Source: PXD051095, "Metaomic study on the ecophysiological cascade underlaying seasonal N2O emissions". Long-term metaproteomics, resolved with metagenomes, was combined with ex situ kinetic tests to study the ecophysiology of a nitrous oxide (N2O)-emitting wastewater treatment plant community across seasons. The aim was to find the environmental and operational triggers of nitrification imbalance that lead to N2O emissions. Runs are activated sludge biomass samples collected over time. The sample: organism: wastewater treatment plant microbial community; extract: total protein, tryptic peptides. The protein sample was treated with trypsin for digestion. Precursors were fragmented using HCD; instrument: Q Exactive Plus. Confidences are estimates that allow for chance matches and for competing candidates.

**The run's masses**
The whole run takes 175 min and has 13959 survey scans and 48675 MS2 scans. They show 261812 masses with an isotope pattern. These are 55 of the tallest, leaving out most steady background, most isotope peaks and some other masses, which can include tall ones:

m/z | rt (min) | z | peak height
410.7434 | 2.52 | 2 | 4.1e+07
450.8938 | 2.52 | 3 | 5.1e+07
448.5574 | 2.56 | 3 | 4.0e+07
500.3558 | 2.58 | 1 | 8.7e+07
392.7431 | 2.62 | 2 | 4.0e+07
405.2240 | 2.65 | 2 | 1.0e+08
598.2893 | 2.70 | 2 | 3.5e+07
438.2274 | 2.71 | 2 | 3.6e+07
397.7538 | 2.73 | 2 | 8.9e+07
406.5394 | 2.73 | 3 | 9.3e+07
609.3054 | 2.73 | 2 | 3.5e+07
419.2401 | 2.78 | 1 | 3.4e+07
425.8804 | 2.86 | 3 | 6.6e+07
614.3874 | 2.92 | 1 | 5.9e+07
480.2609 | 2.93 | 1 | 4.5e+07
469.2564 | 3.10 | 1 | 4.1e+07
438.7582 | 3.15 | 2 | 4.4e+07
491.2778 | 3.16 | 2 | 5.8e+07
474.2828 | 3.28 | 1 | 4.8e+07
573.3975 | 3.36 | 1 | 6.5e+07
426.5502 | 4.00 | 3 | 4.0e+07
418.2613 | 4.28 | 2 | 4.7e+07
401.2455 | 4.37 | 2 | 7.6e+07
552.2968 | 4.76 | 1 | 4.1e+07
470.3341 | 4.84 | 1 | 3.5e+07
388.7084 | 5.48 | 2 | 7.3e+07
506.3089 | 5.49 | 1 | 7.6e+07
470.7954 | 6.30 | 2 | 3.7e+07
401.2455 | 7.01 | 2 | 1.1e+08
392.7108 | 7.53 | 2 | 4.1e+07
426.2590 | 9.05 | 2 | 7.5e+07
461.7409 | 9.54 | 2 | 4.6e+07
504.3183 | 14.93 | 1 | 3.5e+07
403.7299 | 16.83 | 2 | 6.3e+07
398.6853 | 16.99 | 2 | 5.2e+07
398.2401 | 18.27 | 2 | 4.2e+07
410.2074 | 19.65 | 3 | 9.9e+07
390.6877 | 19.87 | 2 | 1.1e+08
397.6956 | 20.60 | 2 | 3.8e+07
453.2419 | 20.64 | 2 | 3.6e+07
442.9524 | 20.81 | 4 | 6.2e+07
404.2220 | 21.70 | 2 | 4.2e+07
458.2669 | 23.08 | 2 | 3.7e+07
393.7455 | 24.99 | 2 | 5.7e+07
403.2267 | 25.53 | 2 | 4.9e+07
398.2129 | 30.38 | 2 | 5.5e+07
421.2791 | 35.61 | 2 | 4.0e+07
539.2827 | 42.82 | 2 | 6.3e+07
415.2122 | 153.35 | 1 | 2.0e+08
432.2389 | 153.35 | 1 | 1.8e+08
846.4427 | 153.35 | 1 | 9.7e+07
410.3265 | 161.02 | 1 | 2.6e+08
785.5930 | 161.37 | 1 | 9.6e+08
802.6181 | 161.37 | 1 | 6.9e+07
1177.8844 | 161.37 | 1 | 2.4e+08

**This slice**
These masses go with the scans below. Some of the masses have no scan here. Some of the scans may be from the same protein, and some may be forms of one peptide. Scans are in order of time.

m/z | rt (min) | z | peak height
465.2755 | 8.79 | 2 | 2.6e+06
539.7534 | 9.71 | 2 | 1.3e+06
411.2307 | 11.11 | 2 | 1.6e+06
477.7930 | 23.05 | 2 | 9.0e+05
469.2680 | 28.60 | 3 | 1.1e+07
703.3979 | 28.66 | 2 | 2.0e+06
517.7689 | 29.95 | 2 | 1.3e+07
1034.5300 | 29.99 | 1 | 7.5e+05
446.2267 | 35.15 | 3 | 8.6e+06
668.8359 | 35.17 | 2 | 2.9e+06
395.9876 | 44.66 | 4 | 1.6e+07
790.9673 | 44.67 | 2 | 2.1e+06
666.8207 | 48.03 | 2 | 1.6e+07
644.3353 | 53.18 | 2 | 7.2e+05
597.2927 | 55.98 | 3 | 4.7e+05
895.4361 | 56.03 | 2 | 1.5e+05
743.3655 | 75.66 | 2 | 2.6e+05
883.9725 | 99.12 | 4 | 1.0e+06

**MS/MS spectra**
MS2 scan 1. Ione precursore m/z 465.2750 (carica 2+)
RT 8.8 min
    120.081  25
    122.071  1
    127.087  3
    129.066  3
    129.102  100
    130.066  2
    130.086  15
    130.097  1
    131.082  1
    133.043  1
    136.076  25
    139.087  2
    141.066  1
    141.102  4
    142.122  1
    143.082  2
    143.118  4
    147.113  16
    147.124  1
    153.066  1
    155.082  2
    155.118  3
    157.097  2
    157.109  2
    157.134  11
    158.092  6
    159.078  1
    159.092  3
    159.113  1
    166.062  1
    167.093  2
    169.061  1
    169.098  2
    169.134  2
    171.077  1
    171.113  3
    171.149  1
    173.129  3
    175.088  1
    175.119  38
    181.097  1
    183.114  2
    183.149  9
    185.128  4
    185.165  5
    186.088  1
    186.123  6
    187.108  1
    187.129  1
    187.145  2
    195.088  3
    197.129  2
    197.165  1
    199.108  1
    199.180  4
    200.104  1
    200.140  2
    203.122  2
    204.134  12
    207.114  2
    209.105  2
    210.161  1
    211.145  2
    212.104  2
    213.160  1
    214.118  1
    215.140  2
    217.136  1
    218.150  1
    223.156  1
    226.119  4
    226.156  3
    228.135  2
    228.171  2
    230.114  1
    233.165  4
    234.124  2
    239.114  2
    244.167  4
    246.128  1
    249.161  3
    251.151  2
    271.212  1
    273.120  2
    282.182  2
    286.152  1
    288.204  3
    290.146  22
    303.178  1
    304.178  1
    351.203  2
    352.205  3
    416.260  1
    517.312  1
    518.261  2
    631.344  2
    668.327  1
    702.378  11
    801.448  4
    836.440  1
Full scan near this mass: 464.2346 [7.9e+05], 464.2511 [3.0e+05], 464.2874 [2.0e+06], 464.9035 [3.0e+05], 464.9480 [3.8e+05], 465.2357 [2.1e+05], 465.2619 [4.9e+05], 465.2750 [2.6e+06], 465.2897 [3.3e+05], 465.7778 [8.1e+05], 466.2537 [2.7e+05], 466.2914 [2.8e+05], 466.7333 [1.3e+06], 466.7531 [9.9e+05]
Hits:
- KVAIIDDR (prob. 98%)
From: Leucine-, isoleucine-, valine-, threonine-, and alanine-binding protein (braC_3, A0A080LRC0, Candidatus Accumulibacter)
Ion assignments:
175.12  y1 +R
290.15  y2 +D
518.26  y4 +ID
631.34  y5 +I
702.38  y6 +A
801.45  y7 +V
228.17  b2 +KV
157.11  y1-H2O
158.09  y1-NH3
273.12  y2-NH3
210.16  b2-H2O
211.15  b2-NH3
282.18  b3-NH3
271.21  a3

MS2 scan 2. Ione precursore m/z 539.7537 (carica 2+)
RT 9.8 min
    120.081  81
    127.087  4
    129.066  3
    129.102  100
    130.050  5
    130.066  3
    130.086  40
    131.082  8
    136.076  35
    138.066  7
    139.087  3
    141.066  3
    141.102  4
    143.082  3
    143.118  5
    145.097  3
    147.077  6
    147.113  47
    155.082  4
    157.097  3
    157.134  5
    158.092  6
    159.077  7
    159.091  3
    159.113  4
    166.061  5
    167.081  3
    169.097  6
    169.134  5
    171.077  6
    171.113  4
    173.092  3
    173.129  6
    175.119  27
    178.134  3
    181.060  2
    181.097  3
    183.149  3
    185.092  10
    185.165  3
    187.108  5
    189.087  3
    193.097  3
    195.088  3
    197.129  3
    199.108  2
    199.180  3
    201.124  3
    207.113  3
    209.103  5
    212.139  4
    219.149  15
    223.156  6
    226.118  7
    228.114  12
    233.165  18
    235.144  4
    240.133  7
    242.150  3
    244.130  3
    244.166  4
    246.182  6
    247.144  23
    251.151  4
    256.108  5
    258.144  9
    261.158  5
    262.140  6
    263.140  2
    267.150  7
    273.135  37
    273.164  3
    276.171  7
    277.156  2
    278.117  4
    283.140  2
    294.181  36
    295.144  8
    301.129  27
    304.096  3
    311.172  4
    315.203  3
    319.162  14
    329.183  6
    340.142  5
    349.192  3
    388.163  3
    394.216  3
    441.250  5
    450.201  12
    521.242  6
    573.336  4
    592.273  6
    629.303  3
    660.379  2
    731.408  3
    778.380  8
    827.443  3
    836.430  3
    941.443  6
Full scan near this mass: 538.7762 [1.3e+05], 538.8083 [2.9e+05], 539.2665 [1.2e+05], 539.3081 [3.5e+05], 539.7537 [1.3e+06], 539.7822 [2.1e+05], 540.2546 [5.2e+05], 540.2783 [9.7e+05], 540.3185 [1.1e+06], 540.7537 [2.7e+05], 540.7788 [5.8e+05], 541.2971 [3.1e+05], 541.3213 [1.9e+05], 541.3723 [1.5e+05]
Hits:
- HYSVAAMGDK (prob. 99%)
From: a variant or close relative of Biotin carboxylase (accC, A0ABX1TTV2, Candidatus Accumulibacter)
Ion assignments:
147.11  y1 +K
262.14  y2 +D
319.16  y3 +G
450.20  y4 +M
521.24  y5 +A
592.27  y6 +A
778.38  y8 +SV
941.44  y9 +Y
301.13  b2 +HY
388.16  b3 +S
629.30  b6 +VAA
129.10  y1-H2O
130.09  y1-NH3
244.13  y2-H2O
273.14  a2
240.13  internal SVA-H2O
242.15  internal VAA
258.14  internal SVA
304.10  internal MGD
329.18  internal SVAA
136.08  Imm-Y

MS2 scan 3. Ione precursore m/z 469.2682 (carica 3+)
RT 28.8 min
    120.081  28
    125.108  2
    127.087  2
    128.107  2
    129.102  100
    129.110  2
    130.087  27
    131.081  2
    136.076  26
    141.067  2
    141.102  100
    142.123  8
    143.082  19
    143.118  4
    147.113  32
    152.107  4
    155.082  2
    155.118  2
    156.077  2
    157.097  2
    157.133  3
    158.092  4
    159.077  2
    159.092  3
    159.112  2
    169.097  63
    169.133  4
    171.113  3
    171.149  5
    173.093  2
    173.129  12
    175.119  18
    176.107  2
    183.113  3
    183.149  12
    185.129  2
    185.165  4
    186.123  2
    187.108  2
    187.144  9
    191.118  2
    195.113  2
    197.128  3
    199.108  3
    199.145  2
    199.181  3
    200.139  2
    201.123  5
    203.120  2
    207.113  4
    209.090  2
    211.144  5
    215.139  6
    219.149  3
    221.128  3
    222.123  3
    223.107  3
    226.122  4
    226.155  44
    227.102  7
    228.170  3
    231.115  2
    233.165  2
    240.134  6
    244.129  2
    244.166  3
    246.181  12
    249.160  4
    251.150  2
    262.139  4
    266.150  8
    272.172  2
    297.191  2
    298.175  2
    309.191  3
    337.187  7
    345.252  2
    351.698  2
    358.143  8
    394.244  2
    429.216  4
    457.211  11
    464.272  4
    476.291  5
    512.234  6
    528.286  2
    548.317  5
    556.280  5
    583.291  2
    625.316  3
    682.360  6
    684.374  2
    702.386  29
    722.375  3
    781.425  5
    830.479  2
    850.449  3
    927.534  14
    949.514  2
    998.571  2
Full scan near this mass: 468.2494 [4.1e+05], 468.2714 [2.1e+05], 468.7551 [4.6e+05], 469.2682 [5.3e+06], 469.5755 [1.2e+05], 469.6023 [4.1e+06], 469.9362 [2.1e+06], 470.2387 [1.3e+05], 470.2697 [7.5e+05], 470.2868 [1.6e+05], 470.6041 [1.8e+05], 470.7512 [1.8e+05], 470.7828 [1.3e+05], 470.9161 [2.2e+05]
Hits:
- AAPAPAPKPEMVVK (prob. 99%)
From: Leucine-, isoleucine-, valine-, threonine-, and alanine-binding protein (braC_3, A0A080LRC0, Candidatus Accumulibacter)
Ion assignments:
147.11  y1 +K
246.18  y2 +V
345.25  y3 +V
173.13  y3²⁺
476.29  y4 +M
702.39  y6 +PE
351.70  y6²⁺
830.48  y7 +K
927.53  y8 +P
464.27  y8²⁺
998.57  y9 +A
548.32  y10²⁺ +P
143.08  b2 +AA
240.13  b3 +P
129.10  y1-H2O
130.09  y1-NH3
228.17  y2-H2O
684.37  y6-H2O
222.12  b3-H2O
266.15  internal PAP
297.19  internal APK
337.19  internal APAP
358.14  internal PEM
394.24  internal PAPK
457.21  internal PEMV
556.28  internal PEMVV
583.29  internal PKPEM
682.36  internal PKPEMV

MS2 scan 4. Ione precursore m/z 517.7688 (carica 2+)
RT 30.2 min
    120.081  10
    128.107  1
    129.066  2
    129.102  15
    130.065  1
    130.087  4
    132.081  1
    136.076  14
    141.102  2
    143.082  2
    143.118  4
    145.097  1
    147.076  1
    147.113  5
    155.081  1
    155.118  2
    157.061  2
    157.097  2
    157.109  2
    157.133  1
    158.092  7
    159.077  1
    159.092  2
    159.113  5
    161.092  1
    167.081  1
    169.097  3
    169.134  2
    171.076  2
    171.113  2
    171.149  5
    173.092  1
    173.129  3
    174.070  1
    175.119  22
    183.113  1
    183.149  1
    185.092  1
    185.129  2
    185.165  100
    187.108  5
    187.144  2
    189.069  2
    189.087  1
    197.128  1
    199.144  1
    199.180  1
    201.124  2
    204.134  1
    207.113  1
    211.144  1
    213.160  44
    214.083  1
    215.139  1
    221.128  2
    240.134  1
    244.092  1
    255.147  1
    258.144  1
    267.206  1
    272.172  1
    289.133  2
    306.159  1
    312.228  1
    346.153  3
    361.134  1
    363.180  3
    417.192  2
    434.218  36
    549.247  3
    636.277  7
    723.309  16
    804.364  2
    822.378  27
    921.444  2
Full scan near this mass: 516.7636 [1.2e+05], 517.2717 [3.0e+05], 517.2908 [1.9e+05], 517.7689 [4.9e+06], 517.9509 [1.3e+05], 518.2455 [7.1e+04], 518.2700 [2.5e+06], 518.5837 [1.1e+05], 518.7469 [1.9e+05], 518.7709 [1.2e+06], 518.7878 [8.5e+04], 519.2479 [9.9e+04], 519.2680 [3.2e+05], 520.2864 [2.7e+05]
Hits:
- LVVSSDAGMR (prob. 99%)
From: Acetyl-coenzyme A synthetase (acs, A0A080M3L4, Candidatus Accumulibacter)
Ion assignments:
175.12  y1 +R
306.16  y2 +M
363.18  y3 +G
434.22  y4 +A
549.25  y5 +D
636.28  y6 +S
723.31  y7 +S
822.38  y8 +V
921.44  y9 +V
213.16  b2 +LV
312.23  b3 +V
157.11  y1-H2O
158.09  y1-NH3
289.13  y2-NH3
346.15  y3-NH3
417.19  y4-NH3
804.36  y8-H2O
185.17  a2
129.07  internal AG
159.11  internal VS-CO
169.10  internal VS-H2O
171.15  internal VV-CO
187.11  internal VS
189.07  internal GM
199.14  internal VV
244.09  internal DAG
361.13  internal SSDA

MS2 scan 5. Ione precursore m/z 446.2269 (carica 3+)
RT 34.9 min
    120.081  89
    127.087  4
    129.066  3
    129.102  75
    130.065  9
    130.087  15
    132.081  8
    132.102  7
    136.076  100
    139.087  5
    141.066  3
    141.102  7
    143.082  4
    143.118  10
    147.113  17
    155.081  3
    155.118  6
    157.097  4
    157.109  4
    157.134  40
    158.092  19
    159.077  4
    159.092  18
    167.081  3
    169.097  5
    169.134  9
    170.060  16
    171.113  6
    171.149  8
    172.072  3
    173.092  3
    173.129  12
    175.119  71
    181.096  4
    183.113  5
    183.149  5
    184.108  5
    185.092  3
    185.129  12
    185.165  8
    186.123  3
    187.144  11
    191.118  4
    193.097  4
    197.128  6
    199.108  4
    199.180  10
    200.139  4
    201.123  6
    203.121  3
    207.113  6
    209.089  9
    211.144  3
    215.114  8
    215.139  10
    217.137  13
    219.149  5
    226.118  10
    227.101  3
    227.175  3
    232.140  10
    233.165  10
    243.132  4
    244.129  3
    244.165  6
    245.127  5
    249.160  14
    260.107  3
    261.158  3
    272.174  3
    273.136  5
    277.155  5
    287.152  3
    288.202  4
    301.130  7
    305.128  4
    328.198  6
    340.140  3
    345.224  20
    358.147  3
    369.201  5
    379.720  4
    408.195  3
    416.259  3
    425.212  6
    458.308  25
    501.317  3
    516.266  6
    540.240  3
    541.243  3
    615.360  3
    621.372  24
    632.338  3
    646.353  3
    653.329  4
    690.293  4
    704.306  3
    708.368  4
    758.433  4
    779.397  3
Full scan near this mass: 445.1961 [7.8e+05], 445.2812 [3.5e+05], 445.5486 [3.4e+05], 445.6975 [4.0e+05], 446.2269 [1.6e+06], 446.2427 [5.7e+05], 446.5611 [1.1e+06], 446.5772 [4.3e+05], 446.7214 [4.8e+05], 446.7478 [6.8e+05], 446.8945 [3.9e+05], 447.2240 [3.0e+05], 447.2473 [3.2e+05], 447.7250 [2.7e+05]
Hits:
- DKDGYHYILGR (prob. 95%)
From: Acetyl-coenzyme A synthetase (acs, A0A080M3L4, Candidatus Accumulibacter)
Ion assignments:
175.12  y1 +R
232.14  y2 +G
345.22  y3 +L
458.31  y4 +I
621.37  y5 +Y
758.43  y6 +H
379.72  y6²⁺
244.13  b2 +DK
157.11  y1-H2O
158.09  y1-NH3
215.11  y2-NH3
328.20  y3-NH3
226.12  b2-H2O
227.10  b2-NH3
136.08  Imm-Y

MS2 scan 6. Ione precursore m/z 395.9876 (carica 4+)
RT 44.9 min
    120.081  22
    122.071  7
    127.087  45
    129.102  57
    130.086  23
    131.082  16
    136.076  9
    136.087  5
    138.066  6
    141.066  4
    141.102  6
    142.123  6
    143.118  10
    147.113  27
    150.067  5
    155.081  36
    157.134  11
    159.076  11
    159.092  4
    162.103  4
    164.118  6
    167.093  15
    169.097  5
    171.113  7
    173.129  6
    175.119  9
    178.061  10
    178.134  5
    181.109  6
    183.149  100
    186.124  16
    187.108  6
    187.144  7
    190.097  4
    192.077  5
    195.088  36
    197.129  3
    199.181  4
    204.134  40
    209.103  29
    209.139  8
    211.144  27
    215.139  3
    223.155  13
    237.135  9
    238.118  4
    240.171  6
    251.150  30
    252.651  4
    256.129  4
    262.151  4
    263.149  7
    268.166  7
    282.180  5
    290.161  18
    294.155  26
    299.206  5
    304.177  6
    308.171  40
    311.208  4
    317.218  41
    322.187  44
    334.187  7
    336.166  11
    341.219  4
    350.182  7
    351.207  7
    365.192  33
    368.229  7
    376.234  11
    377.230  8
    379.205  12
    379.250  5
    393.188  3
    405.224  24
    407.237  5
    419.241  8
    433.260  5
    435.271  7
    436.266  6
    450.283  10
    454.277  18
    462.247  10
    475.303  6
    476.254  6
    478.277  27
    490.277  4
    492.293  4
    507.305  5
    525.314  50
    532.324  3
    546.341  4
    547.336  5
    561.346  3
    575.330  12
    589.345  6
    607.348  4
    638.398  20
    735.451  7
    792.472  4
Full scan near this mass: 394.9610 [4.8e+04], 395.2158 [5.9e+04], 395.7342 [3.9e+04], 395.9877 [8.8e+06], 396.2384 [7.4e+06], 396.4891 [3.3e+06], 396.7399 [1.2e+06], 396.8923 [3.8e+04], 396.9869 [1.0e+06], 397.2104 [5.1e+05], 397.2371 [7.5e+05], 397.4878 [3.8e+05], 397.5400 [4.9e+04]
Hits:
- IGHVAPLTGPIAHLGK (prob. 99%)
From: Leucine-, isoleucine-, valine-, threonine-, and alanine-binding protein (braC_3, A0A080LRC0, Candidatus Accumulibacter)
Ion assignments:
147.11  y1 +K
204.13  y2 +G
317.22  y3 +L
454.28  y4 +H
525.31  y5 +A
638.40  y6 +I
735.45  y7 +P
368.23  y7²⁺
792.47  y8 +G
171.11  b2 +IG
308.17  b3 +H
407.24  b4 +V
478.28  b5 +A
575.33  b6 +P
129.10  y1-H2O
130.09  y1-NH3
186.12  y2-H2O
187.11  y2-NH3
299.21  y3-H2O
436.27  y4-H2O
290.16  b3-H2O
143.12  a2
450.28  a5
547.34  a6
238.12  internal TGP-H2O
256.13  internal TGP
268.17  internal VAP
282.18  internal APL
294.16  internal GHV
322.19  internal IAH
365.19  internal GHVA
405.22  internal HVAP
419.24  internal PIAH
435.27  internal IAHL
532.32  internal PIAHL
589.35  internal PIAHLG

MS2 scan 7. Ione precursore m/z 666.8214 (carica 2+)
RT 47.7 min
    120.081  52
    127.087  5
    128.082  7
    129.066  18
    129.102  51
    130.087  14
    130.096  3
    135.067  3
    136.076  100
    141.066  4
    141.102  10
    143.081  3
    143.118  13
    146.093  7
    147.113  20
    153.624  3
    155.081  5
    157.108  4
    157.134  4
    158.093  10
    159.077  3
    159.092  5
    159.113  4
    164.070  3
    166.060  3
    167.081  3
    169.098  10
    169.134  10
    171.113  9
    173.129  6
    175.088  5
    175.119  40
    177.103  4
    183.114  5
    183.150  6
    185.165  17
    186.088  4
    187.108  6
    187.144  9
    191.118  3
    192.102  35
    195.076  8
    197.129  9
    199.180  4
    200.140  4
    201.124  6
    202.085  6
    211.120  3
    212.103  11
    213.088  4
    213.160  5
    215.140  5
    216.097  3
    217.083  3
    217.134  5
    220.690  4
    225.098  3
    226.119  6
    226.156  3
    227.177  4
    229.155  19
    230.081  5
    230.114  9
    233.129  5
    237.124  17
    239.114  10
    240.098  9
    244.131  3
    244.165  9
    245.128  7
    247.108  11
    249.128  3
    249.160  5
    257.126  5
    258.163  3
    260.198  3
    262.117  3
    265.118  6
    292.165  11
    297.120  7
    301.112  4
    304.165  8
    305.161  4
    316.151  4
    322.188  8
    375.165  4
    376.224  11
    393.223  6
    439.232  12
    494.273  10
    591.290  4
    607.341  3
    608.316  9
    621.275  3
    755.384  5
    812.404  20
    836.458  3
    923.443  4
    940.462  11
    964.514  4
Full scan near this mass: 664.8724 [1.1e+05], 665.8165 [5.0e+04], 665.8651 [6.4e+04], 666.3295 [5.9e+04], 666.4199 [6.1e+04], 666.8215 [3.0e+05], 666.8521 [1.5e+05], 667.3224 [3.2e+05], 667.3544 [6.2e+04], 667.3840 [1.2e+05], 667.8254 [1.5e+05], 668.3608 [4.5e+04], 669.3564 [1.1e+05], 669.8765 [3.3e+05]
Hits:
- YTQQGFNTAFR (prob. 99%)
From: Leucine-, isoleucine-, valine-, threonine-, and alanine-binding protein (braC_3, A0A080LRC0, Candidatus Accumulibacter)
Ion assignments:
175.12  y1 +R
322.19  y2 +F
393.22  y3 +A
494.27  y4 +T
608.32  y5 +N
755.38  y6 +F
812.40  y7 +G
940.46  y8 +Q
265.12  b2 +YT
157.11  y1-H2O
158.09  y1-NH3
305.16  y2-NH3
591.29  y5-NH3
923.44  y8-NH3
247.11  b2-H2O
375.17  b3-H2O
237.12  a2
120.08  Imm-F
136.08  Imm-Y

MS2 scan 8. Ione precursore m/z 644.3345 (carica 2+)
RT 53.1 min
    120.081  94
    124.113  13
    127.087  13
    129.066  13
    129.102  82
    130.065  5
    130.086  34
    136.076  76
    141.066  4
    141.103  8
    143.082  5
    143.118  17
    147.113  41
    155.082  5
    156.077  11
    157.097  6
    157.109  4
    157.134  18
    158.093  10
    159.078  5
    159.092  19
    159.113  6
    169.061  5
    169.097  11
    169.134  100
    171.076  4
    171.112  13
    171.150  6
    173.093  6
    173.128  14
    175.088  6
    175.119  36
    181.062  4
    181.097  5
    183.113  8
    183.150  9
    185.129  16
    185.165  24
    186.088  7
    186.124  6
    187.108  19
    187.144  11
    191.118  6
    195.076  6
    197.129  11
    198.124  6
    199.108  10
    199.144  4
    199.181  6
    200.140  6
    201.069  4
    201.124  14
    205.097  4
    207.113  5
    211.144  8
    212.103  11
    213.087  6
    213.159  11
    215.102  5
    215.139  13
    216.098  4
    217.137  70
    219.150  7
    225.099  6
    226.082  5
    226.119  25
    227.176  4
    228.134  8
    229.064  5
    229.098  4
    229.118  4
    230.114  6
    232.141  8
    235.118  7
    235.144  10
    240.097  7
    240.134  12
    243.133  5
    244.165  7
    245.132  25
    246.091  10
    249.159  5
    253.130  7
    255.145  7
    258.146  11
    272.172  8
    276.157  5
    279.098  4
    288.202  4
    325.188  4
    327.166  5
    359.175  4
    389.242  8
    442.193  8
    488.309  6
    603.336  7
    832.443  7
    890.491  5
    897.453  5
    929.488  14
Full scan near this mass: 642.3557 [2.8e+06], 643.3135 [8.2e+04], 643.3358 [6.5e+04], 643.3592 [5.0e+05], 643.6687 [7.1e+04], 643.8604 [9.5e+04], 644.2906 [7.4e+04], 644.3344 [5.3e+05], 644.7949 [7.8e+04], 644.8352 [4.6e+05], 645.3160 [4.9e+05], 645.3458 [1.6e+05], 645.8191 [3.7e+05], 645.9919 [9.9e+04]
Hits:
- IMNPTQDVLEK (prob. 99%)
From: O-acetylhomoserine sulfhydrylase (ACCUM_2828, A0A5S4EI21, Candidatus Accumulibacter)
Ion assignments:
147.11  y1 +K
276.16  y2 +E
389.24  y3 +L
488.31  y4 +V
603.34  y5 +D
832.44  y7 +TQ
929.49  y8 +P
245.13  b2 +IM
359.18  b3 +N
129.10  y1-H2O
130.09  y1-NH3
258.15  y2-H2O
217.14  a2

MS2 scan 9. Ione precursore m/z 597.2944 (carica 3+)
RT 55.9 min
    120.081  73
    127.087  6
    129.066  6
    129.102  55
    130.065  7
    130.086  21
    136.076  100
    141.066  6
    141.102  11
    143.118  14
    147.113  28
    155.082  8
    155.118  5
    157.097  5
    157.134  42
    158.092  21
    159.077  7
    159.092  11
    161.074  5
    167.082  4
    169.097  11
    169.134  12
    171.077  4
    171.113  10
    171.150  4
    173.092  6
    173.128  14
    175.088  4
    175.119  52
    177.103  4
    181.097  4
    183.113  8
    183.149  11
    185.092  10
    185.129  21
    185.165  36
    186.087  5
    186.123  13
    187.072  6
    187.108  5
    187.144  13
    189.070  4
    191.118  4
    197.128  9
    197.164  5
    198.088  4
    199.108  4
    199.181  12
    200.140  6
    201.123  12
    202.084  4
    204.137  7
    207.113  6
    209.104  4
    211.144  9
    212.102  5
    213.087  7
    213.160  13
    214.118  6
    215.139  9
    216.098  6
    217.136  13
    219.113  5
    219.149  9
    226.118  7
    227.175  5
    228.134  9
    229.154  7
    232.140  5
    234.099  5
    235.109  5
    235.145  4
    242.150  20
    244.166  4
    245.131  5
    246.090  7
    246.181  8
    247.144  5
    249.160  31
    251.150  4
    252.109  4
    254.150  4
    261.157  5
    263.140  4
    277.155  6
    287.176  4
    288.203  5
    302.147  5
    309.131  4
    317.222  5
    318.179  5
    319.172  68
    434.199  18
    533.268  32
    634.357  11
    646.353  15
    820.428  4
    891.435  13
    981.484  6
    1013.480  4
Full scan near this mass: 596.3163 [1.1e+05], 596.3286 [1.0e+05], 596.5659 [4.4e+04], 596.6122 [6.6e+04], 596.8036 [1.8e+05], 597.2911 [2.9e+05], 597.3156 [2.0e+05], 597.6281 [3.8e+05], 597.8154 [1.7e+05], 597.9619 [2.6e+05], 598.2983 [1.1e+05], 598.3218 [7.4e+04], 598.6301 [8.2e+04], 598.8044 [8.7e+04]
Hits:
- YIGGHGNSIGGMIVDSGR (prob. 99%)
From: O-acetylhomoserine sulfhydrylase (ACCUM_2828, A0A5S4EI21, Candidatus Accumulibacter)
Ion assignments:
175.12  y1 +R
232.14  y2 +G
319.17  y3 +S
434.20  y4 +D
533.27  y5 +V
646.35  y6 +I
891.44  y9 +GGM
277.16  b2 +YI
1013.48  b11
158.09  y1-NH3
302.15  y3-NH3
249.16  a2
228.13  internal IGG
246.09  internal GGM
252.11  internal GGH
309.13  internal HGN
136.08  Imm-Y

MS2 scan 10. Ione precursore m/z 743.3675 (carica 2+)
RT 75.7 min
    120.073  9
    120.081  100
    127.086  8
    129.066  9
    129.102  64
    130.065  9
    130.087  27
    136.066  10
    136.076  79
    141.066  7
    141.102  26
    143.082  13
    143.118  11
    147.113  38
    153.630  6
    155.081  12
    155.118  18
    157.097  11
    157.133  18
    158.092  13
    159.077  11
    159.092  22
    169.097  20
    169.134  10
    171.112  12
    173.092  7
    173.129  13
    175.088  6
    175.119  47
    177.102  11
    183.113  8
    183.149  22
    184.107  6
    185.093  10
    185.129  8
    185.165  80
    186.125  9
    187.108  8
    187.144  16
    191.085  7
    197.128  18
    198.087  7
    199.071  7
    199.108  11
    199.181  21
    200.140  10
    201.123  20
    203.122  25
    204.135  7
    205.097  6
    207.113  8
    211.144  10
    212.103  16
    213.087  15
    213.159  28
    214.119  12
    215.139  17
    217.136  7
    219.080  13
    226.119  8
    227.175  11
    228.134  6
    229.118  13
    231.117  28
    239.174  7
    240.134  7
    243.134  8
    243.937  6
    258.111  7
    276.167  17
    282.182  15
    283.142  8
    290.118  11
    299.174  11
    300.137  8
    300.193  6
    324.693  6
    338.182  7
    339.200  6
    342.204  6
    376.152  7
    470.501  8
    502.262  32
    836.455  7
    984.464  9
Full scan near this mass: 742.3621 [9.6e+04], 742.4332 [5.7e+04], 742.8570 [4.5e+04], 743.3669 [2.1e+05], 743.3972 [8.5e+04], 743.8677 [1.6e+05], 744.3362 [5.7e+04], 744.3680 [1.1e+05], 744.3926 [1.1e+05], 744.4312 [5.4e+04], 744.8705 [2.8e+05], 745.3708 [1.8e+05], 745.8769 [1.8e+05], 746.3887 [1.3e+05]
Hits: none found

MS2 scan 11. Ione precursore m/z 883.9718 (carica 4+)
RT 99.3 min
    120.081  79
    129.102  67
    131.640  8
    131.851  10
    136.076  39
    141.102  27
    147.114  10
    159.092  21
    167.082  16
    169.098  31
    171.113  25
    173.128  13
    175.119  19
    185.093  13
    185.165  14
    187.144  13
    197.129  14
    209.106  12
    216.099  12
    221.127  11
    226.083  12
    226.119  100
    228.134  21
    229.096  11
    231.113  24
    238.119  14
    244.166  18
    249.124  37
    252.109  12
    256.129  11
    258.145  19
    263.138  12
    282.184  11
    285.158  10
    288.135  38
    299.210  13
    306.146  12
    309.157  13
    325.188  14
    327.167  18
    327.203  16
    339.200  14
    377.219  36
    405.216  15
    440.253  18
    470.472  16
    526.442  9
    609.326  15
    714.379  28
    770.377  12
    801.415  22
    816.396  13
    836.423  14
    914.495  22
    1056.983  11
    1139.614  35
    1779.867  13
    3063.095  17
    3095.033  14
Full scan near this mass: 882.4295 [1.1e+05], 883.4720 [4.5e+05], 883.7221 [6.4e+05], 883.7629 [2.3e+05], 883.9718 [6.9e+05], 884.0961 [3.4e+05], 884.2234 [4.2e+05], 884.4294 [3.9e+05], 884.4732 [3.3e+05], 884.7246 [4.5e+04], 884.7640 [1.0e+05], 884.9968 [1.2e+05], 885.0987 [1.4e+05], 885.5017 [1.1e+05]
Hits:
- VAGVVGHLNSGTTIPASAIYNQAGLPQISPSATNPK with an M+2 precursor (prob. 75%)
- VAGVVGHLNSGTTIPASAIYN(deam)QAGLPQISPSATNPK with an M+1 precursor (prob. 5%)
- VAGVVGHLN(deam)SGTTIPASAIYNQAGLPQISPSATNPK with an M+1 precursor (prob. 5%)
- another sequence or form (prob. 15%)
A deamidated peptide is hard to tell from a heavier isotope of the unmodified one.
From: Leucine-, isoleucine-, valine-, threonine-, and alanine-binding protein (braC_3, A0A080LRC0, Candidatus Accumulibacter)
Ion assignments, assuming the first:
147.11  y1 +K
244.17  y2 +P
714.38  y7
801.42  y8 +S
914.50  y9 +I
1139.61  y11 +PQ
171.11  b2 +VA
228.13  b3 +G
327.20  b4 +V
129.10  y1-H2O
221.13  y4-H2O²⁺
299.21  a4
238.12  internal PAS-H2O
256.13  internal PAS
282.18  internal IPA
327.17  internal PASA
440.25  internal PASAI
136.08  Imm-Y

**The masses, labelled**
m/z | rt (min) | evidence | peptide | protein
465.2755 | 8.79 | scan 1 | KVAIIDDR | Leucine-, isoleucine-, valine-, threonine-, and alanine-binding protein (A0A080LRC0)
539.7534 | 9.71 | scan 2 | HYSVAAMGDK | a variant or close relative of accC
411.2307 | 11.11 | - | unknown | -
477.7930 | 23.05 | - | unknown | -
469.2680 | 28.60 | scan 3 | AAPAPAPKPEMVVK | Leucine-, isoleucine-, valine-, threonine-, and alanine-binding protein (A0A080LRC0)
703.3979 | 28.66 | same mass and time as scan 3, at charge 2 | AAPAPAPKPEMVVK | Leucine-, isoleucine-, valine-, threonine-, and alanine-binding protein (A0A080LRC0)
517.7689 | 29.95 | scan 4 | LVVSSDAGMR | acs
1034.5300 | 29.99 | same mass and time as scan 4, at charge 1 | LVVSSDAGMR | acs
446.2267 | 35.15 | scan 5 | DKDGYHYILGR | acs
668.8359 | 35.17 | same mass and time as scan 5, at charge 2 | DKDGYHYILGR | acs
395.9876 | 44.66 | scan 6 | IGHVAPLTGPIAHLGK | Leucine-, isoleucine-, valine-, threonine-, and alanine-binding protein (A0A080LRC0)
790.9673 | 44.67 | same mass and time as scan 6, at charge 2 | IGHVAPLTGPIAHLGK | Leucine-, isoleucine-, valine-, threonine-, and alanine-binding protein (A0A080LRC0)
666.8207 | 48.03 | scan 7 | YTQQGFNTAFR | Leucine-, isoleucine-, valine-, threonine-, and alanine-binding protein (A0A080LRC0)
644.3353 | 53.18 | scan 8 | IMNPTQDVLEK | O-acetylhomoserine sulfhydrylase (A0A5S4EI21)
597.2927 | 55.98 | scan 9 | YIGGHGNSIGGMIVDSGR | O-acetylhomoserine sulfhydrylase (A0A5S4EI21)
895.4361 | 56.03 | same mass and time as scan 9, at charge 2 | YIGGHGNSIGGMIVDSGR | O-acetylhomoserine sulfhydrylase (A0A5S4EI21)
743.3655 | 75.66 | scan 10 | unknown | -
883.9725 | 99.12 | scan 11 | VAGVVGHLNSGTTIPASAIYNQAGLPQISPSATNPK with an M+2 precursor (uncertain) | Leucine-, isoleucine-, valine-, threonine-, and alanine-binding protein (A0A080LRC0)

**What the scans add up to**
- Scans 1, 3, 6, 7 and 11: 5 peptides of Leucine-, isoleucine-, valine-, threonine-, and alanine-binding protein (braC_3, A0A080LRC0, Candidatus Accumulibacter). These scans cover residues 40-69, 122-168 and 192-199 of its 406 residues.
- Scans 4 and 5: 2 peptides of Acetyl-coenzyme A synthetase (acs, A0A080M3L4, Candidatus Accumulibacter). These scans cover residues 95-104 and 421-431 of its 568 residues.
- Scans 8 and 9: 2 peptides of O-acetylhomoserine sulfhydrylase (ACCUM_2828, A0A5S4EI21, Candidatus Accumulibacter). These scans cover residues 55-65 and 205-222 of its 426 residues.